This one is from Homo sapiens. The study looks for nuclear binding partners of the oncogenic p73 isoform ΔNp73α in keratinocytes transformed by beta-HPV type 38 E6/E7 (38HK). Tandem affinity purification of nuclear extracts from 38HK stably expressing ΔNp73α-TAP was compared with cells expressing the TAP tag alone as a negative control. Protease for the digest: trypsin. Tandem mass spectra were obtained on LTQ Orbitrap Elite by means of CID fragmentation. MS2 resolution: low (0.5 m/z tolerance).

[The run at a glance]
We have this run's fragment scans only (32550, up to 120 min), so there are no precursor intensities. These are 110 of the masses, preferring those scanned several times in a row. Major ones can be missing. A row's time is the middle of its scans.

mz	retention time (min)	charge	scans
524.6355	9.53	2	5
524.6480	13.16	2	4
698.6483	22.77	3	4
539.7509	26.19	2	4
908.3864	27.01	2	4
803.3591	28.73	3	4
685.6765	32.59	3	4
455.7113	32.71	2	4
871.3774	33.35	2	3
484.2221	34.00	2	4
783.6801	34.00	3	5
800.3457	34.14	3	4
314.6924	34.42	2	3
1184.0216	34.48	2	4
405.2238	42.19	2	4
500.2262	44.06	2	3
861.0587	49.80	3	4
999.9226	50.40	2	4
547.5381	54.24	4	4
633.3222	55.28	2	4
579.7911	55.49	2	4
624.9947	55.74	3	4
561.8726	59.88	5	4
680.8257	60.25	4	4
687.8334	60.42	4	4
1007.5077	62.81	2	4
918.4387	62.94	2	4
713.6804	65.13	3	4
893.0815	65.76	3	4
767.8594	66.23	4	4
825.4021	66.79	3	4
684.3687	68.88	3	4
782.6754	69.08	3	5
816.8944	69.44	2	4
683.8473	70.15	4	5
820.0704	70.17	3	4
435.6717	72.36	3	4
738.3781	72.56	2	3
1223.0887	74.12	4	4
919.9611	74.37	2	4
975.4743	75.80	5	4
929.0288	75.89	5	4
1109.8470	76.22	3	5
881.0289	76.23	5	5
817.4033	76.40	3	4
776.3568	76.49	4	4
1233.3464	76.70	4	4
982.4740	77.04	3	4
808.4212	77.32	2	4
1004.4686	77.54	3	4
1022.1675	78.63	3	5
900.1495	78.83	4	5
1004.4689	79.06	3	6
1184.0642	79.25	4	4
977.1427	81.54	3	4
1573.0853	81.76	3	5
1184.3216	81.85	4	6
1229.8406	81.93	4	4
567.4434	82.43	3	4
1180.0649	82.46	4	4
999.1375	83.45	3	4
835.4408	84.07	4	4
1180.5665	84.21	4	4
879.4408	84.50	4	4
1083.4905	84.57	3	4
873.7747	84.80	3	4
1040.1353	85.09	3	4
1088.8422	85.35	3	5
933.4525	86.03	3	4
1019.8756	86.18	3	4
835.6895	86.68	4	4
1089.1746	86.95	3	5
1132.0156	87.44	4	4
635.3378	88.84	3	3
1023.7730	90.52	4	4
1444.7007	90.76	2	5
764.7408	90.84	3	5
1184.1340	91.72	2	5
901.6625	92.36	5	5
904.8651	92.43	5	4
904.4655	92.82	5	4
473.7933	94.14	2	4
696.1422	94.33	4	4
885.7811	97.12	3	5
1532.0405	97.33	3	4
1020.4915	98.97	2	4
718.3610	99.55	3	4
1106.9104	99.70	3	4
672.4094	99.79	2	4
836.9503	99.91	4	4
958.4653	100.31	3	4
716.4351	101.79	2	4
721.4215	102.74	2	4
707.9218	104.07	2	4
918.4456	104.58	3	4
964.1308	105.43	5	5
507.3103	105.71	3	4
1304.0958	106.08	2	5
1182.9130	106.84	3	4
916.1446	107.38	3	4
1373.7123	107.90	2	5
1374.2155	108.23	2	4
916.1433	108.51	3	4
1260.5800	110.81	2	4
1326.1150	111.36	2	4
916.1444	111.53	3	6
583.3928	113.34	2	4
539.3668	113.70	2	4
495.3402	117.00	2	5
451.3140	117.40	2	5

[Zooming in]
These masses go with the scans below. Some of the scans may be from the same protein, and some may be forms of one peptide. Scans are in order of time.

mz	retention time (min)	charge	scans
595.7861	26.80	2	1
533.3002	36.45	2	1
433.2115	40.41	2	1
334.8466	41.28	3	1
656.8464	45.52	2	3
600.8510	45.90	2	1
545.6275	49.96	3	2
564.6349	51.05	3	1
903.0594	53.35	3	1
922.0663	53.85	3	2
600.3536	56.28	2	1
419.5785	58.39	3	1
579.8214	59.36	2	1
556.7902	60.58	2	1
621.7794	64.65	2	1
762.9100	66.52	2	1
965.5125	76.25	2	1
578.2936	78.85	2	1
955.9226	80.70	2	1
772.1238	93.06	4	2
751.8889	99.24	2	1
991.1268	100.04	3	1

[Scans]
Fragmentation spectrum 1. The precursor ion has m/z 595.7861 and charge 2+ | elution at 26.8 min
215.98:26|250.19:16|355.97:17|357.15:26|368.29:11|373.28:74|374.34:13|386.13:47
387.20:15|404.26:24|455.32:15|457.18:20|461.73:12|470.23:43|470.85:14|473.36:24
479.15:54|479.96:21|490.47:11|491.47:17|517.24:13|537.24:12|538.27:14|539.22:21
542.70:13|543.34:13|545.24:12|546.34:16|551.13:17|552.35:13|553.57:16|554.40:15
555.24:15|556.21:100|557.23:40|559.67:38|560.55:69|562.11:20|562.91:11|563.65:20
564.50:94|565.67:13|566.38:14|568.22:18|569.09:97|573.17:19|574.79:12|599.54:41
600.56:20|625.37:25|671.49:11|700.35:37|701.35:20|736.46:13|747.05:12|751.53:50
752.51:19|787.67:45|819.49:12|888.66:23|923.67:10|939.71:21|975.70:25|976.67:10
Sequence: (cam)-ASSTSTPEPTR (favoured)
Peak identities: 373.28 [y3], 374.34 [y3 M+1], 404.26 [b4], 473.36 [b5-H2O], 491.47 [b5], 599.54 [y5], 600.56 [y5 M+1], 671.49 [b7-H2O], 700.35 [y6], 701.35 [y6 M+1], 787.67 [y7], 888.66 [y8], 975.70 [y9], 976.67 [y9 M+1]

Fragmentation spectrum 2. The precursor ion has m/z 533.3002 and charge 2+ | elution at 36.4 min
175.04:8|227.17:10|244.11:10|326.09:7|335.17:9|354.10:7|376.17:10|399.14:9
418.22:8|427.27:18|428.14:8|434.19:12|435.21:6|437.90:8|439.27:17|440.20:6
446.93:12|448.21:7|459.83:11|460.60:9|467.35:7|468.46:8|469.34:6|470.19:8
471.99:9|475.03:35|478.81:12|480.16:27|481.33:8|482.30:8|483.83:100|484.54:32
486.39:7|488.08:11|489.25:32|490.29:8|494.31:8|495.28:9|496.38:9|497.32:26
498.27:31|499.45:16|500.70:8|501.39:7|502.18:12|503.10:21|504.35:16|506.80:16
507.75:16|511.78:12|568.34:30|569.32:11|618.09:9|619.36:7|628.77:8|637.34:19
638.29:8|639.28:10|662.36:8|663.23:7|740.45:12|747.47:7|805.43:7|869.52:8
Sequence: VPETAPVQPK (secure)
Peak identities: 227.17 [y2-NH3], 244.11 [y2], 326.09 [b3], 354.10 [y3-H2O], 399.14 [a4], 427.27 [b4], 470.19 [a5], 475.03 [y9-H2O^2+], 483.83 [y9^2+], 498.27 [b5], 568.34 [y5], 569.32 [y5 M+1], 639.28 [y6], 740.45 [y7], 805.43 [b8-NH3], 869.52 [y8]

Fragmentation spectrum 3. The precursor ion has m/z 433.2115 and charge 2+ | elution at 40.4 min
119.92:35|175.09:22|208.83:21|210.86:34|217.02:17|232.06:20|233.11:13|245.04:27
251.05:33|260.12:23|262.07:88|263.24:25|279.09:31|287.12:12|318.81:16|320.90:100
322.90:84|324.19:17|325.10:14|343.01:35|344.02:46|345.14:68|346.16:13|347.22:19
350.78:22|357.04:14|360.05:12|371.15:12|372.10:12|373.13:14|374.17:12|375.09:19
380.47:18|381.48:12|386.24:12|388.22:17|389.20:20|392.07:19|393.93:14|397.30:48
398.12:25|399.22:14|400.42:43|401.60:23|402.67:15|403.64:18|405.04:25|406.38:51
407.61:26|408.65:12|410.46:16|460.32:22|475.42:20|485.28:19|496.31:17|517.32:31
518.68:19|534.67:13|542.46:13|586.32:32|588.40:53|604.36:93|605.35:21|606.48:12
Sequence: FNSGDLGR (secure)
Peak identities: 175.09 [y1], 232.06 [y2], 245.04 [b2-NH3], 262.07 [b2], 345.14 [y3], 388.22 [b4-H2O], 389.20 [b4-NH3], 460.32 [y4], 517.32 [y5], 604.36 [y6], 605.35 [y6 M+1]

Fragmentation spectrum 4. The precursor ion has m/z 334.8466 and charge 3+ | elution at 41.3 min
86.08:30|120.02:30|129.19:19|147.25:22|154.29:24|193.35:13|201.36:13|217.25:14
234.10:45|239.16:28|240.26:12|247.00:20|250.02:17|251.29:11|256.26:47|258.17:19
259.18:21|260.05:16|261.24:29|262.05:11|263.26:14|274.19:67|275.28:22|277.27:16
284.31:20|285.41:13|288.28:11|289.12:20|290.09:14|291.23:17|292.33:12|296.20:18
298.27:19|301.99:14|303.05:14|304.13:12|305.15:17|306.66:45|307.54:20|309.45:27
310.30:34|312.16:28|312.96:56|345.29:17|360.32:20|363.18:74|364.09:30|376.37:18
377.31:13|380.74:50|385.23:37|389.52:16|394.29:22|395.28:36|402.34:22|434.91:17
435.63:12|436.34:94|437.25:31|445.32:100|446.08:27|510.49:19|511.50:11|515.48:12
Sequence: LEHLFESK (secure)
Peak identities: 86.08 [imm. L/I], 120.02 [imm. F], 147.25 [y1], 234.10 [y2], 363.18 [y3], 380.74 [y6^2+], 385.23 [b6^2+], 445.32 [y7^2+]

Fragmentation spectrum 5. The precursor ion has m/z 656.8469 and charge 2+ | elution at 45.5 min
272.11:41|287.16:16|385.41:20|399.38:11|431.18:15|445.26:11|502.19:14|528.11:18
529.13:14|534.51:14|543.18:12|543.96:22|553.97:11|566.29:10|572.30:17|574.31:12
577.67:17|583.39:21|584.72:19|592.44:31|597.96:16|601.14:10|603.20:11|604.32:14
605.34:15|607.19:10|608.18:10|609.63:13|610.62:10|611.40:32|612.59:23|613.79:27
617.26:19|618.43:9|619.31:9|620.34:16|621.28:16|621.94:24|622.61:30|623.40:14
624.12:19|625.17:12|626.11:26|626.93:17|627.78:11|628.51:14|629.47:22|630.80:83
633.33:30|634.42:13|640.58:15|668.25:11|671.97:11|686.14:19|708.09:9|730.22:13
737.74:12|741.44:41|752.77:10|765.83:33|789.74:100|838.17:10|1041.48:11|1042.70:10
Sequence: LNSQETGPTLPR (secure)
Peak identities: 272.11 [y2], 287.16 [a3], 385.41 [y3], 572.30 [b5], 583.39 [y5], 741.44 [y7], 1041.48 [b10]

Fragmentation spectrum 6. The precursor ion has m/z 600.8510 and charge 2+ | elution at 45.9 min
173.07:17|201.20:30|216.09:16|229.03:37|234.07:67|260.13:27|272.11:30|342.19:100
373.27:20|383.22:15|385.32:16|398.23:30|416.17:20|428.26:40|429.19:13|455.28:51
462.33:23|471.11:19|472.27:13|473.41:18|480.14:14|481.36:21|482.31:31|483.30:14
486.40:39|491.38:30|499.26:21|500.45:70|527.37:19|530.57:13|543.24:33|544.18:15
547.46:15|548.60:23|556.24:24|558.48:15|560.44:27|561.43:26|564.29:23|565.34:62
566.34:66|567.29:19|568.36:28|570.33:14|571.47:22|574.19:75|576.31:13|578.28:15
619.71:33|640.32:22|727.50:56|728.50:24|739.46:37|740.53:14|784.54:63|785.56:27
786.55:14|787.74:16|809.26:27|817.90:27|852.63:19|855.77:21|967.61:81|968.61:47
Sequence: RQEIIVLDSK (secure)
Peak identities: 216.09 [y2-H2O], 234.07 [y2], 462.33 [y4], 499.26 [a4], 527.37 [b4], 640.32 [b5], 739.46 [b6], 740.53 [b6 M+1], 852.63 [b7], 967.61 [b8], 968.61 [b8 M+1]

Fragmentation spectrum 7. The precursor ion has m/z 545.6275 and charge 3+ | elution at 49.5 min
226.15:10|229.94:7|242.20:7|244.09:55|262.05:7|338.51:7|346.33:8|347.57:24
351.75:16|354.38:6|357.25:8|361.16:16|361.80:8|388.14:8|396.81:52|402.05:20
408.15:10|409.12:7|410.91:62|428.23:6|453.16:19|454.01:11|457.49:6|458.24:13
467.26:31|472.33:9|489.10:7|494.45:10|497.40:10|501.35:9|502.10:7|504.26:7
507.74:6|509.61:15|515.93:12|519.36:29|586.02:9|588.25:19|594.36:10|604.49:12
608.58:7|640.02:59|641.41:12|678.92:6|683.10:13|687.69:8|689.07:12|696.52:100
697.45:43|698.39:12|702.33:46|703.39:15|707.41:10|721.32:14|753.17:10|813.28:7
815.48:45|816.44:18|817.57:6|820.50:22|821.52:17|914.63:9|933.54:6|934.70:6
Sequence: IQDHQVVINC(cam)AIPK (secure)
Peak identities: 226.15 [y2-H2O], 242.20 [b2], 244.09 [y2], 351.75 [y6^2+], 357.25 [y3], 361.16 [b6^2+], 408.15 [y7^2+], 410.91 [b7^2+], 428.23 [y4], 458.24 [y8^2+ or b8-H2O^2+], 467.26 [b8^2+], 588.25 [y5], 604.49 [b10^2+], 640.02 [y11^2+ or b11^2+], 696.52 [b12^2+], 702.33 [y6], 703.39 [y6 M+1], 721.32 [b6], 815.48 [y7], 816.44 [y7 M+1], 820.50 [b7], 914.63 [y8], 933.54 [b8]

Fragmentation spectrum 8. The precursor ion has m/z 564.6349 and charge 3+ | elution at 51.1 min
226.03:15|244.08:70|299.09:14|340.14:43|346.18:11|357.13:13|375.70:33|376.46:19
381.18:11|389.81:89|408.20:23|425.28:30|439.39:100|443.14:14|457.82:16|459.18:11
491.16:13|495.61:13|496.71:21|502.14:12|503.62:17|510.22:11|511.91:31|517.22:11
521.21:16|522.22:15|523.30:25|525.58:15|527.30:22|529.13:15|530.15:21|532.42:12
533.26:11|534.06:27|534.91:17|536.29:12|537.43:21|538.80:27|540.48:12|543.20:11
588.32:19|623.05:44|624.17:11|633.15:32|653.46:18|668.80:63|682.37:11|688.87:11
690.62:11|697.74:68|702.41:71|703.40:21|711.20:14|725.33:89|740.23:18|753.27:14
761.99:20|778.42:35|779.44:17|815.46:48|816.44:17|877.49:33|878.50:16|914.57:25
Sequence: (cam)-IQDHQVVINC(cam)AIPK (uncertain); alternatively IQDH(cam)QVVINC(cam)AIPK (outside chance)
Peak identities, assuming the first: 244.08 [y2], 340.14 [b5^2+], 389.81 [b6^2+], 408.20 [y7^2+], 439.39 [b7^2+], 457.82 [y8^2+], 523.30 [a4], 588.32 [y5], 633.15 [b10^2+], 668.80 [b11^2+], 697.74 [y12^2+], 702.41 [y6], 703.40 [y6 M+1], 725.33 [b12^2+], 778.42 [b6], 779.44 [b6 M+1], 815.46 [y7], 816.44 [y7 M+1], 877.49 [b7], 878.50 [b7 M+1], 914.57 [y8]

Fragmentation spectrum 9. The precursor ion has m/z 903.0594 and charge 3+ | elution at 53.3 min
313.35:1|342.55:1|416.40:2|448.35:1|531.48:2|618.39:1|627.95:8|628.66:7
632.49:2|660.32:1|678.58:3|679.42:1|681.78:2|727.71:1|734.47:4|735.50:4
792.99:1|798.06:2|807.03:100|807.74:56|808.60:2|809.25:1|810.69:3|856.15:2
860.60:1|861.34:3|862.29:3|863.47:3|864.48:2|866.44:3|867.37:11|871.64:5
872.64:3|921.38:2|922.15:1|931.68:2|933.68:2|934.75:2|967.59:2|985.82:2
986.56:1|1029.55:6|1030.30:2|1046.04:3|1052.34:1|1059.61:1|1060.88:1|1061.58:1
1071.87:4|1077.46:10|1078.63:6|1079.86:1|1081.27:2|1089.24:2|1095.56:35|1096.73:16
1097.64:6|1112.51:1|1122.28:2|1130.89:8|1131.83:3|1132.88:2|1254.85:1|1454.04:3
Sequence: SSSSVTTSETQPC(cam)TPSSSDYSDLQR (secure)
Peak identities: 416.40 [y3], 531.48 [y4], 627.95 [y11^2+], 678.58 [y12^2+], 798.06 [y14-H2O^2+], 807.03 [y14^2+], 866.44 [b9], 1029.55 [y18^2+], 1077.46 [b11-H2O], 1078.63 [b11-H2O M+1], 1095.56 [b11], 1096.73 [b11 M+1], 1130.89 [y20^2+]

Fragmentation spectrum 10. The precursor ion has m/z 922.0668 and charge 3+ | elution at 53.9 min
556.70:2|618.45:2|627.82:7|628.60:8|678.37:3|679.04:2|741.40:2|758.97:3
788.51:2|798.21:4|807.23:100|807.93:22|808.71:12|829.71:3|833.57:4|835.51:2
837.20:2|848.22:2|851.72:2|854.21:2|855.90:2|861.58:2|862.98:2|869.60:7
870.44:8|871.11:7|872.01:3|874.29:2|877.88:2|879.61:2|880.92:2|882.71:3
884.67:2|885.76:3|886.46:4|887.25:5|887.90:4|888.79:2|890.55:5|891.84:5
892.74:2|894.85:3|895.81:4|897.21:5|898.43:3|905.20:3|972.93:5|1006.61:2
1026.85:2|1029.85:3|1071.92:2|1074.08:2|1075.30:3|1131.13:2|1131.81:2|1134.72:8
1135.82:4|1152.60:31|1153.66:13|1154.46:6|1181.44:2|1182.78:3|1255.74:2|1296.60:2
Sequence: (cam)-SSSSVTTSETQPC(cam)TPSSSDYSDLQR (outside chance)
Peak identities: 678.37 [y12^2+], 807.23 [y14^2+], 871.11 [y15^2+], 1152.60 [b11], 1153.66 [b11 M+1]

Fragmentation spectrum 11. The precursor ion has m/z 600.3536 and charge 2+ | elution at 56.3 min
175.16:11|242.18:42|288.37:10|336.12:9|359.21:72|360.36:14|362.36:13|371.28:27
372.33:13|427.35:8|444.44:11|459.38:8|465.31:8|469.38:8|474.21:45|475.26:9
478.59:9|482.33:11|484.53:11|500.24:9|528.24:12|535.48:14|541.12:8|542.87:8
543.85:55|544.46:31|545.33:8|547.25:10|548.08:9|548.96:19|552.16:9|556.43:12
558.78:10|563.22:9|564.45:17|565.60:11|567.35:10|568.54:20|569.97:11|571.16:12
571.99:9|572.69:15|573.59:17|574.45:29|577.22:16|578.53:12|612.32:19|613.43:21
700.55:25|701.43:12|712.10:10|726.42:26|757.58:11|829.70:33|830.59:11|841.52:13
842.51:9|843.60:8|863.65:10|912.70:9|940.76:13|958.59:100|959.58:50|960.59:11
Sequence: LKEELIDAIR (secure)
Peak identities: 175.16 [y1], 242.18 [b2], 288.37 [y2], 359.21 [y3], 360.36 [y3 M+1], 371.28 [b3], 474.21 [y4], 475.26 [y4 M+1], 482.33 [b4-H2O], 500.24 [b4], 543.85 [y9^2+], 613.43 [b5], 700.55 [y6], 701.43 [y6 M+1], 726.42 [b6], 829.70 [y7], 830.59 [y7 M+1], 841.52 [b7], 842.51 [b7 M+1], 912.70 [b8], 958.59 [y8], 959.58 [y8 M+1]

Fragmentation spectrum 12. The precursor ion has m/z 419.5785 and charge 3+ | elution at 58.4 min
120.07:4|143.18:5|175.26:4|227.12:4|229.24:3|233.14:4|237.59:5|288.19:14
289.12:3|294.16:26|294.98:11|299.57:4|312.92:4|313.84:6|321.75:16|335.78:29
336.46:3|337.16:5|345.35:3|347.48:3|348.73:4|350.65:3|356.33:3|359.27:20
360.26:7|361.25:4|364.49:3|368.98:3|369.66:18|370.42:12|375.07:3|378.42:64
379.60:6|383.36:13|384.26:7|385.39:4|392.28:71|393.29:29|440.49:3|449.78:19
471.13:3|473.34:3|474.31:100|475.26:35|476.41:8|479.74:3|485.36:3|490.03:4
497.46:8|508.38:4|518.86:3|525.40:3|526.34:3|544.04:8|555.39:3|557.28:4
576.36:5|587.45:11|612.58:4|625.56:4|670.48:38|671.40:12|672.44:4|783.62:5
Relative to scan 11, the neutral mass is about 57.02 Da heavier. The peaks in common include that scan's y1, y2, y3, y4 and y9^2+. Shifted by that mass: scan 11's b4 to 557.28, b5 to 670.48, b6 to 783.62.
Sequence: (cam)-LKEELIDAIR (favoured)
Peak identities: 143.18 [a1], 175.26 [y1], 288.19 [y2], 294.16 [y5^2+], 335.78 [b5^2+], 359.27 [y3], 360.26 [y3 M+1], 383.36 [b6-H2O^2+], 392.28 [b6^2+], 449.78 [b7^2+], 474.31 [y4], 475.26 [y4 M+1], 544.04 [y9^2+], 557.28 [b4], 587.45 [y5], 670.48 [b5], 671.40 [b5 M+1], 783.62 [b6]

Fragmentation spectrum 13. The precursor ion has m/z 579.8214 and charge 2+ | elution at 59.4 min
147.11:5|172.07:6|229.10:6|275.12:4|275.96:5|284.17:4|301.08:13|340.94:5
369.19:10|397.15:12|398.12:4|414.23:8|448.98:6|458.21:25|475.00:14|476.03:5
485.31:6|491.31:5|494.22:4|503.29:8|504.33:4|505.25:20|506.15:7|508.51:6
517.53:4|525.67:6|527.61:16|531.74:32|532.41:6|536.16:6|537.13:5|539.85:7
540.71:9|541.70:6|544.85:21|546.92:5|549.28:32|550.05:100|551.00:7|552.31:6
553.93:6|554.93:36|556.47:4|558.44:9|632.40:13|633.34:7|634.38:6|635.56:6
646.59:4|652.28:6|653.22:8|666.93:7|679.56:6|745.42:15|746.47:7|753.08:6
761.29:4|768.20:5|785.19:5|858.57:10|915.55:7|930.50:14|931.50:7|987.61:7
Sequence: (carb)-QELLEEVKK (probable)
Peak identities: 147.11 [y1], 172.07 [b1], 275.12 [y2], 284.17 [b2-NH3], 301.08 [b2], 397.15 [b3-NH3], 398.12 [b3-NH3 M+1], 414.23 [b3], 503.29 [y4], 632.40 [y5], 633.34 [y5 M+1], 745.42 [y6], 746.47 [y6 M+1], 858.57 [y7], 987.61 [y8]

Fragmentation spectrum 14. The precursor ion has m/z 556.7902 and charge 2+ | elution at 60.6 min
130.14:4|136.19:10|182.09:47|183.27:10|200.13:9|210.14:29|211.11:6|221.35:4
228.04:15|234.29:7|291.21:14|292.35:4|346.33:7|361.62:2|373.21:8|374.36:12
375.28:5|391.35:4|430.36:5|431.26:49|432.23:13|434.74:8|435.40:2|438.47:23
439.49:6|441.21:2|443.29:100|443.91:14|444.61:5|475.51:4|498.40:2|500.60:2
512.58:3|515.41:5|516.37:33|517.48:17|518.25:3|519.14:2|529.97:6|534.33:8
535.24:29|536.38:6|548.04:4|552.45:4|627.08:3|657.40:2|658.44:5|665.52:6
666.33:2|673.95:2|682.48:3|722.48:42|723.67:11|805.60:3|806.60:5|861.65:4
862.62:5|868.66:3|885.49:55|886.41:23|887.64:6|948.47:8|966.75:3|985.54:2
Sequence: QVYGLNFGSK (secure)
Peak identities: 130.14 [y1-NH3], 136.19 [imm. Y], 200.13 [a2], 210.14 [b2-H2O], 228.04 [b2], 234.29 [y2], 291.21 [y3], 373.21 [b3-H2O], 374.36 [b3-NH3], 391.35 [b3], 430.36 [b4-H2O], 431.26 [b4-NH3], 432.23 [b4-NH3 M+1], 438.47 [y4], 439.49 [y4 M+1], 443.29 [y8^2+], 534.33 [y5-H2O], 535.24 [y5-NH3], 536.38 [y5-NH3 M+1], 552.45 [y5], 657.40 [b6-H2O], 658.44 [b6-NH3], 665.52 [y6], 666.33 [y6 M+1], 722.48 [y7], 723.67 [y7 M+1], 885.49 [y8], 886.41 [y8 M+1], 948.47 [b9-H2O]

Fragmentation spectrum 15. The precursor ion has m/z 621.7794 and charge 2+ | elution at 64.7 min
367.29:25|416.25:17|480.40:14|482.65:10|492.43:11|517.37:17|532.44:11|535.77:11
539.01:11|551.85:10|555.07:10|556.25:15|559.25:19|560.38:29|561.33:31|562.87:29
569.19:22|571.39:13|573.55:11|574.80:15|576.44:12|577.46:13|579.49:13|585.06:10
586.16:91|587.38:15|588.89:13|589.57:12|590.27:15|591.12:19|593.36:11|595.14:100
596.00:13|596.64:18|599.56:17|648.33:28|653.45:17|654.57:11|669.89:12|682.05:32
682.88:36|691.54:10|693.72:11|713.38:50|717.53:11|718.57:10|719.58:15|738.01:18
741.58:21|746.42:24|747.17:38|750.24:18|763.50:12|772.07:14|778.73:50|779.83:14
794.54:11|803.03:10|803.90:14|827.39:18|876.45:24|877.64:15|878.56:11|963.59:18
Sequence: GLSASTMDLSSSS (secure)
Peak identities: 367.29 [y4], 416.25 [b5], 480.40 [y5], 517.37 [b6], 595.14 [y6], 596.00 [y6 M+1], 648.33 [b7], 827.39 [y8], 876.45 [b9], 877.64 [b9 M+1]

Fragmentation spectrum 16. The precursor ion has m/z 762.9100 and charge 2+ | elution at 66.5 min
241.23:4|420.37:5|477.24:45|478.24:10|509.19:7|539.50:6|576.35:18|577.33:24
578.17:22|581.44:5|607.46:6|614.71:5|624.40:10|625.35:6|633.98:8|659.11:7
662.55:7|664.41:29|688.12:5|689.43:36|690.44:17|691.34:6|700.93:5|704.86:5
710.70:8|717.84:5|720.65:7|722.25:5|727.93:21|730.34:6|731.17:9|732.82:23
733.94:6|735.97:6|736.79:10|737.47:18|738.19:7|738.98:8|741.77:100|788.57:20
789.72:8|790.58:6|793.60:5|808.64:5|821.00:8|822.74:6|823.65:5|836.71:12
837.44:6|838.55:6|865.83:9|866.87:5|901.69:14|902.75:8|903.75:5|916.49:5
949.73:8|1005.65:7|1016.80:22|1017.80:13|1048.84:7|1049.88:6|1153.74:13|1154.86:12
Sequence: HDLLQKTLGESQR (favoured)
Peak identities: 576.35 [y5], 607.46 [b5], 689.43 [y6], 690.44 [y6 M+1], 836.71 [b7], 949.73 [b8]

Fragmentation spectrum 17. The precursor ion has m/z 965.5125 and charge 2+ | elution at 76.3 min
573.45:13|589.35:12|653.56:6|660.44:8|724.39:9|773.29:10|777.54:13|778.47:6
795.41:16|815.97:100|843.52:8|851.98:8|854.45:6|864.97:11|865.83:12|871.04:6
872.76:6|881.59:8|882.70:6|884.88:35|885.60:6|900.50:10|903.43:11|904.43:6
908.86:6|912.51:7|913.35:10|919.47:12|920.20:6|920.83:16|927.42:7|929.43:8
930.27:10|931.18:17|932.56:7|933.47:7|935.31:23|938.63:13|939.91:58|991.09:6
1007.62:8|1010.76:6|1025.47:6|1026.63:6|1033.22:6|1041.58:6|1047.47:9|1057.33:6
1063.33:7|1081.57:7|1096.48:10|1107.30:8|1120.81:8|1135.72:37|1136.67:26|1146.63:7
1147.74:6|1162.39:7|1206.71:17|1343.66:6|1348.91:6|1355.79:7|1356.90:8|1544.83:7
Sequence: (cam)-AVGTPVAAAPSSGFAPGFLR (outside chance)
Peak identities: 589.35 [y5], 653.56 [b7], 660.44 [y6], 724.39 [b8], 773.29 [y16^2+], 777.54 [b9-H2O], 778.47 [b9-H2O M+1], 795.41 [b9], 851.98 [y18^2+], 1135.72 [y11], 1136.67 [y11 M+1], 1206.71 [y12], 1348.91 [y14], 1544.83 [y16]

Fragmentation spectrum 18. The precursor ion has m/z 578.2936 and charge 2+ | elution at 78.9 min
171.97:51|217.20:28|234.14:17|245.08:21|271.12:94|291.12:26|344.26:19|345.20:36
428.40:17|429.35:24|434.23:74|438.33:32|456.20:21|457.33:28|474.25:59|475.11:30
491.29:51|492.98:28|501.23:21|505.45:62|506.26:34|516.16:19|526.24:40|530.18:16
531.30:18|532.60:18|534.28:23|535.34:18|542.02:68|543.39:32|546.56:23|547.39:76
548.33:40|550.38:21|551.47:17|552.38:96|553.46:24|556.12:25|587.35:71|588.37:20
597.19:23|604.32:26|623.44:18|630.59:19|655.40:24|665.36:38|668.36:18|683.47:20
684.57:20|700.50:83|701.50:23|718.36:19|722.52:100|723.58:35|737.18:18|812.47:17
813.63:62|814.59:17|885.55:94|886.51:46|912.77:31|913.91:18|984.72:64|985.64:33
Relative to scan 14, this peptide measures about 43.01 Da heavier. Shared peaks include scan 14's y2, y3, y4, y5, y6, y7 and y8. Shifted by that mass: scan 14's b2 to 271.12, b3 to 434.23.
Sequence: (carb)-QVYGLNFGSK (probable)
Peak identities: 171.97 [b1], 217.20 [y2-NH3], 234.14 [y2], 271.12 [b2], 291.12 [y3], 434.23 [b3], 438.33 [y4], 474.25 [b4-NH3], 491.29 [b4], 492.98 [y9^2+], 534.28 [y5-H2O], 552.38 [y5], 553.46 [y5 M+1], 604.32 [b5], 665.36 [y6], 718.36 [b6], 722.52 [y7], 723.58 [y7 M+1], 885.55 [y8], 886.51 [y8 M+1], 984.72 [y9], 985.64 [y9 M+1]

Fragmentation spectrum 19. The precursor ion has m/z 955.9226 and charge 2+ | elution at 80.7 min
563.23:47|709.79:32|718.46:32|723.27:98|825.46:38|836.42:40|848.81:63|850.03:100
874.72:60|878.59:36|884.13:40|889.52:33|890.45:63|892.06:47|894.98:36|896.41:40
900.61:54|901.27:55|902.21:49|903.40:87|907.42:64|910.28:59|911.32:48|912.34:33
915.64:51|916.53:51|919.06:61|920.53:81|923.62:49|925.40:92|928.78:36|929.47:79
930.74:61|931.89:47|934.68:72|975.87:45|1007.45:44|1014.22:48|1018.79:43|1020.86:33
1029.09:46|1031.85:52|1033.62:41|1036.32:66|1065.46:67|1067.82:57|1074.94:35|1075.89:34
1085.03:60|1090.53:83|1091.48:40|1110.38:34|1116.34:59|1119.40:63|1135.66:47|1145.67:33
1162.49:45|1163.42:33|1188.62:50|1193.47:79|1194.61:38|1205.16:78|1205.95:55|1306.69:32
Sequence: VDFDQLQDNLC(cam)QMER (probable)
Peak identities: 563.23 [y4], 718.46 [b6], 723.27 [y5], 836.42 [y6], 1065.46 [y8], 1188.62 [b10], 1193.47 [y9], 1194.61 [y9 M+1], 1306.69 [y10]

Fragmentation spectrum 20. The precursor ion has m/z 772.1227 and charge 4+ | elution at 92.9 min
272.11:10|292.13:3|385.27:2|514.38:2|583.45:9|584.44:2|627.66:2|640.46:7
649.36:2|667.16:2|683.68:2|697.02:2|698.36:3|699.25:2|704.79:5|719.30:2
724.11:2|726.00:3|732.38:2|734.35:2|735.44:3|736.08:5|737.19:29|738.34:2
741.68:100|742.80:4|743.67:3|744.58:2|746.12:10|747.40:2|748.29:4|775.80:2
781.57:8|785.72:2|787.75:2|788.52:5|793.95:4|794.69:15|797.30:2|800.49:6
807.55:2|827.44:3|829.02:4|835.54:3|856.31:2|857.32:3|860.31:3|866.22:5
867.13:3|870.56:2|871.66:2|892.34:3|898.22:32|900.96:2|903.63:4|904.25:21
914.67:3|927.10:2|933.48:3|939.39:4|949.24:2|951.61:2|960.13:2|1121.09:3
Sequence: not identified

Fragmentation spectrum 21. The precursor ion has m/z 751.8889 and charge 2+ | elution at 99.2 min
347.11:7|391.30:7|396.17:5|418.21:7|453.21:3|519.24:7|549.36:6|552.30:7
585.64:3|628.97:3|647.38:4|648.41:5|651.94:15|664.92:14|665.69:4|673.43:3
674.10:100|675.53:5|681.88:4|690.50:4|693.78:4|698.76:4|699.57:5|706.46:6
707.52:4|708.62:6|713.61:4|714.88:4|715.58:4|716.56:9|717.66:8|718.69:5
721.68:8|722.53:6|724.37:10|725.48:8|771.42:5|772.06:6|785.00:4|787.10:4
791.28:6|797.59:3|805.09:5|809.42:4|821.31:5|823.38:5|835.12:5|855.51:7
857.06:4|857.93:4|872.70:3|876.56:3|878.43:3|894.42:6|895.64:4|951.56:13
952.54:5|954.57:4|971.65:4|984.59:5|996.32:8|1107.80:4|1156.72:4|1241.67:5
Sequence: RGQNEPVLGVDYR (uncertain)
Peak identities: 453.21 [y3], 552.30 [y4], 664.92 [b12^2+ or y12-H2O^2+], 674.10 [y12^2+], 876.56 [b8-H2O], 894.42 [b8], 951.56 [b9], 952.54 [b9 M+1]

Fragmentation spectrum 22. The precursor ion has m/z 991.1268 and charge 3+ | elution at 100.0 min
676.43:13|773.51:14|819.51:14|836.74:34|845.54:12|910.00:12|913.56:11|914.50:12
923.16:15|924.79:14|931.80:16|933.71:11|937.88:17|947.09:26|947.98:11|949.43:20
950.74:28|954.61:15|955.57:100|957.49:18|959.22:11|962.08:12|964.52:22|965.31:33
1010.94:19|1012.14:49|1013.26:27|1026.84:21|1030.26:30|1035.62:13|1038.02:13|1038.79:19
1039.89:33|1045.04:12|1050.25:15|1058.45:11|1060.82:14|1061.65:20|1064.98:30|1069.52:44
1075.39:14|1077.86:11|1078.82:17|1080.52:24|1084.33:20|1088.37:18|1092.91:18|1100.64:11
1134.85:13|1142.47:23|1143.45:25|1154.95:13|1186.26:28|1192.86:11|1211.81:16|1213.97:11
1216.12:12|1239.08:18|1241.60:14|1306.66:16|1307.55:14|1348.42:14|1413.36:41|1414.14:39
Sequence: TSSFTFQNPYSDEIEYIIC(cam)TNTNVK (probable)
Peak identities: 676.43 [y6], 836.74 [y7], 913.56 [b8], 955.57 [b16^2+], 1012.14 [b17^2+], 1030.26 [y17^2+], 1413.36 [b24^2+]

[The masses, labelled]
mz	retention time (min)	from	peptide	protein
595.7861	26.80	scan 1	(cam)-ASSTSTPEPTR (uncertain)	ENAH, if the peptide is right
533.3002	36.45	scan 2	VPETAPVQPK	FHOD3
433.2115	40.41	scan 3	FNSGDLGR	FHOD3
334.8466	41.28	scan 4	LEHLFESK	FHOD3
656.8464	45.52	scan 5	LNSQETGPTLPR	ENAH
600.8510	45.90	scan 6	RQEIIVLDSK	FHOD3
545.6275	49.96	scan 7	IQDHQVVINC(cam)AIPK	ENAH
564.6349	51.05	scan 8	(cam)-IQDHQVVINC(cam)AIPK (only a guess)	ENAH, if the peptide is right
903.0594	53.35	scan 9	SSSSVTTSETQPC(cam)TPSSSDYSDLQR	VASP
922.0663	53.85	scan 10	(cam)-SSSSVTTSETQPC(cam)TPSSSDYSDLQR (only a guess)	VASP, if the peptide is right
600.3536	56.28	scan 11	LKEELIDAIR	ENAH
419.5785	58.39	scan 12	(cam)-LKEELIDAIR (uncertain)	ENAH, if the peptide is right
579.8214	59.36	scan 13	(carb)-QELLEEVKK	VASP
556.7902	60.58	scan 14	QVYGLNFGSK	ENAH
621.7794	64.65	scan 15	GLSASTMDLSSSS	KLC4
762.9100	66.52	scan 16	HDLLQKTLGESQR (uncertain)	SRGAP2, if the peptide is right
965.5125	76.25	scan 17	(cam)-AVGTPVAAAPSSGFAPGFLR (only a guess)	ZFP36L2, if the peptide is right
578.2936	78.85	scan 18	(carb)-QVYGLNFGSK	ENAH
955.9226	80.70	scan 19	VDFDQLQDNLC(cam)QMER	FHOD3
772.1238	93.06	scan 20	unassigned	-
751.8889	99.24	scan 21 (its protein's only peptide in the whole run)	RGQNEPVLGVDYR (uncertain)	ILDR1, if the peptide is right (rests on one peptide)
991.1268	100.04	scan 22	TSSFTFQNPYSDEIEYIIC(cam)TNTNVK	ARNT (or a close relative)

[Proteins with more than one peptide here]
- Scans 2, 3, 4, 6 and 19: 5 peptides of FH1/FH2 domain-containing protein 3 (FHOD3, Q2V2M9). These scans cover residues 752-759, 772-781, 932-939, 955-964 and 1156-1170 of its 1422 residues.
- Scans 5, 7, 11, 14 and 18: 4 peptides of Protein enabled homolog (ENAH, Q8N8S7). These scans cover residues 53-66, 85-94, 111-122 and 573-582 of its 591 residues. Scans 1, 8 and 12 may belong here too.
- Scans 9 and 13: 2 peptides of Vasodilator-stimulated phosphoprotein (VASP, P50552). These scans cover residues 322-346 and 349-357 of its 380 residues. Scan 10 may belong here too.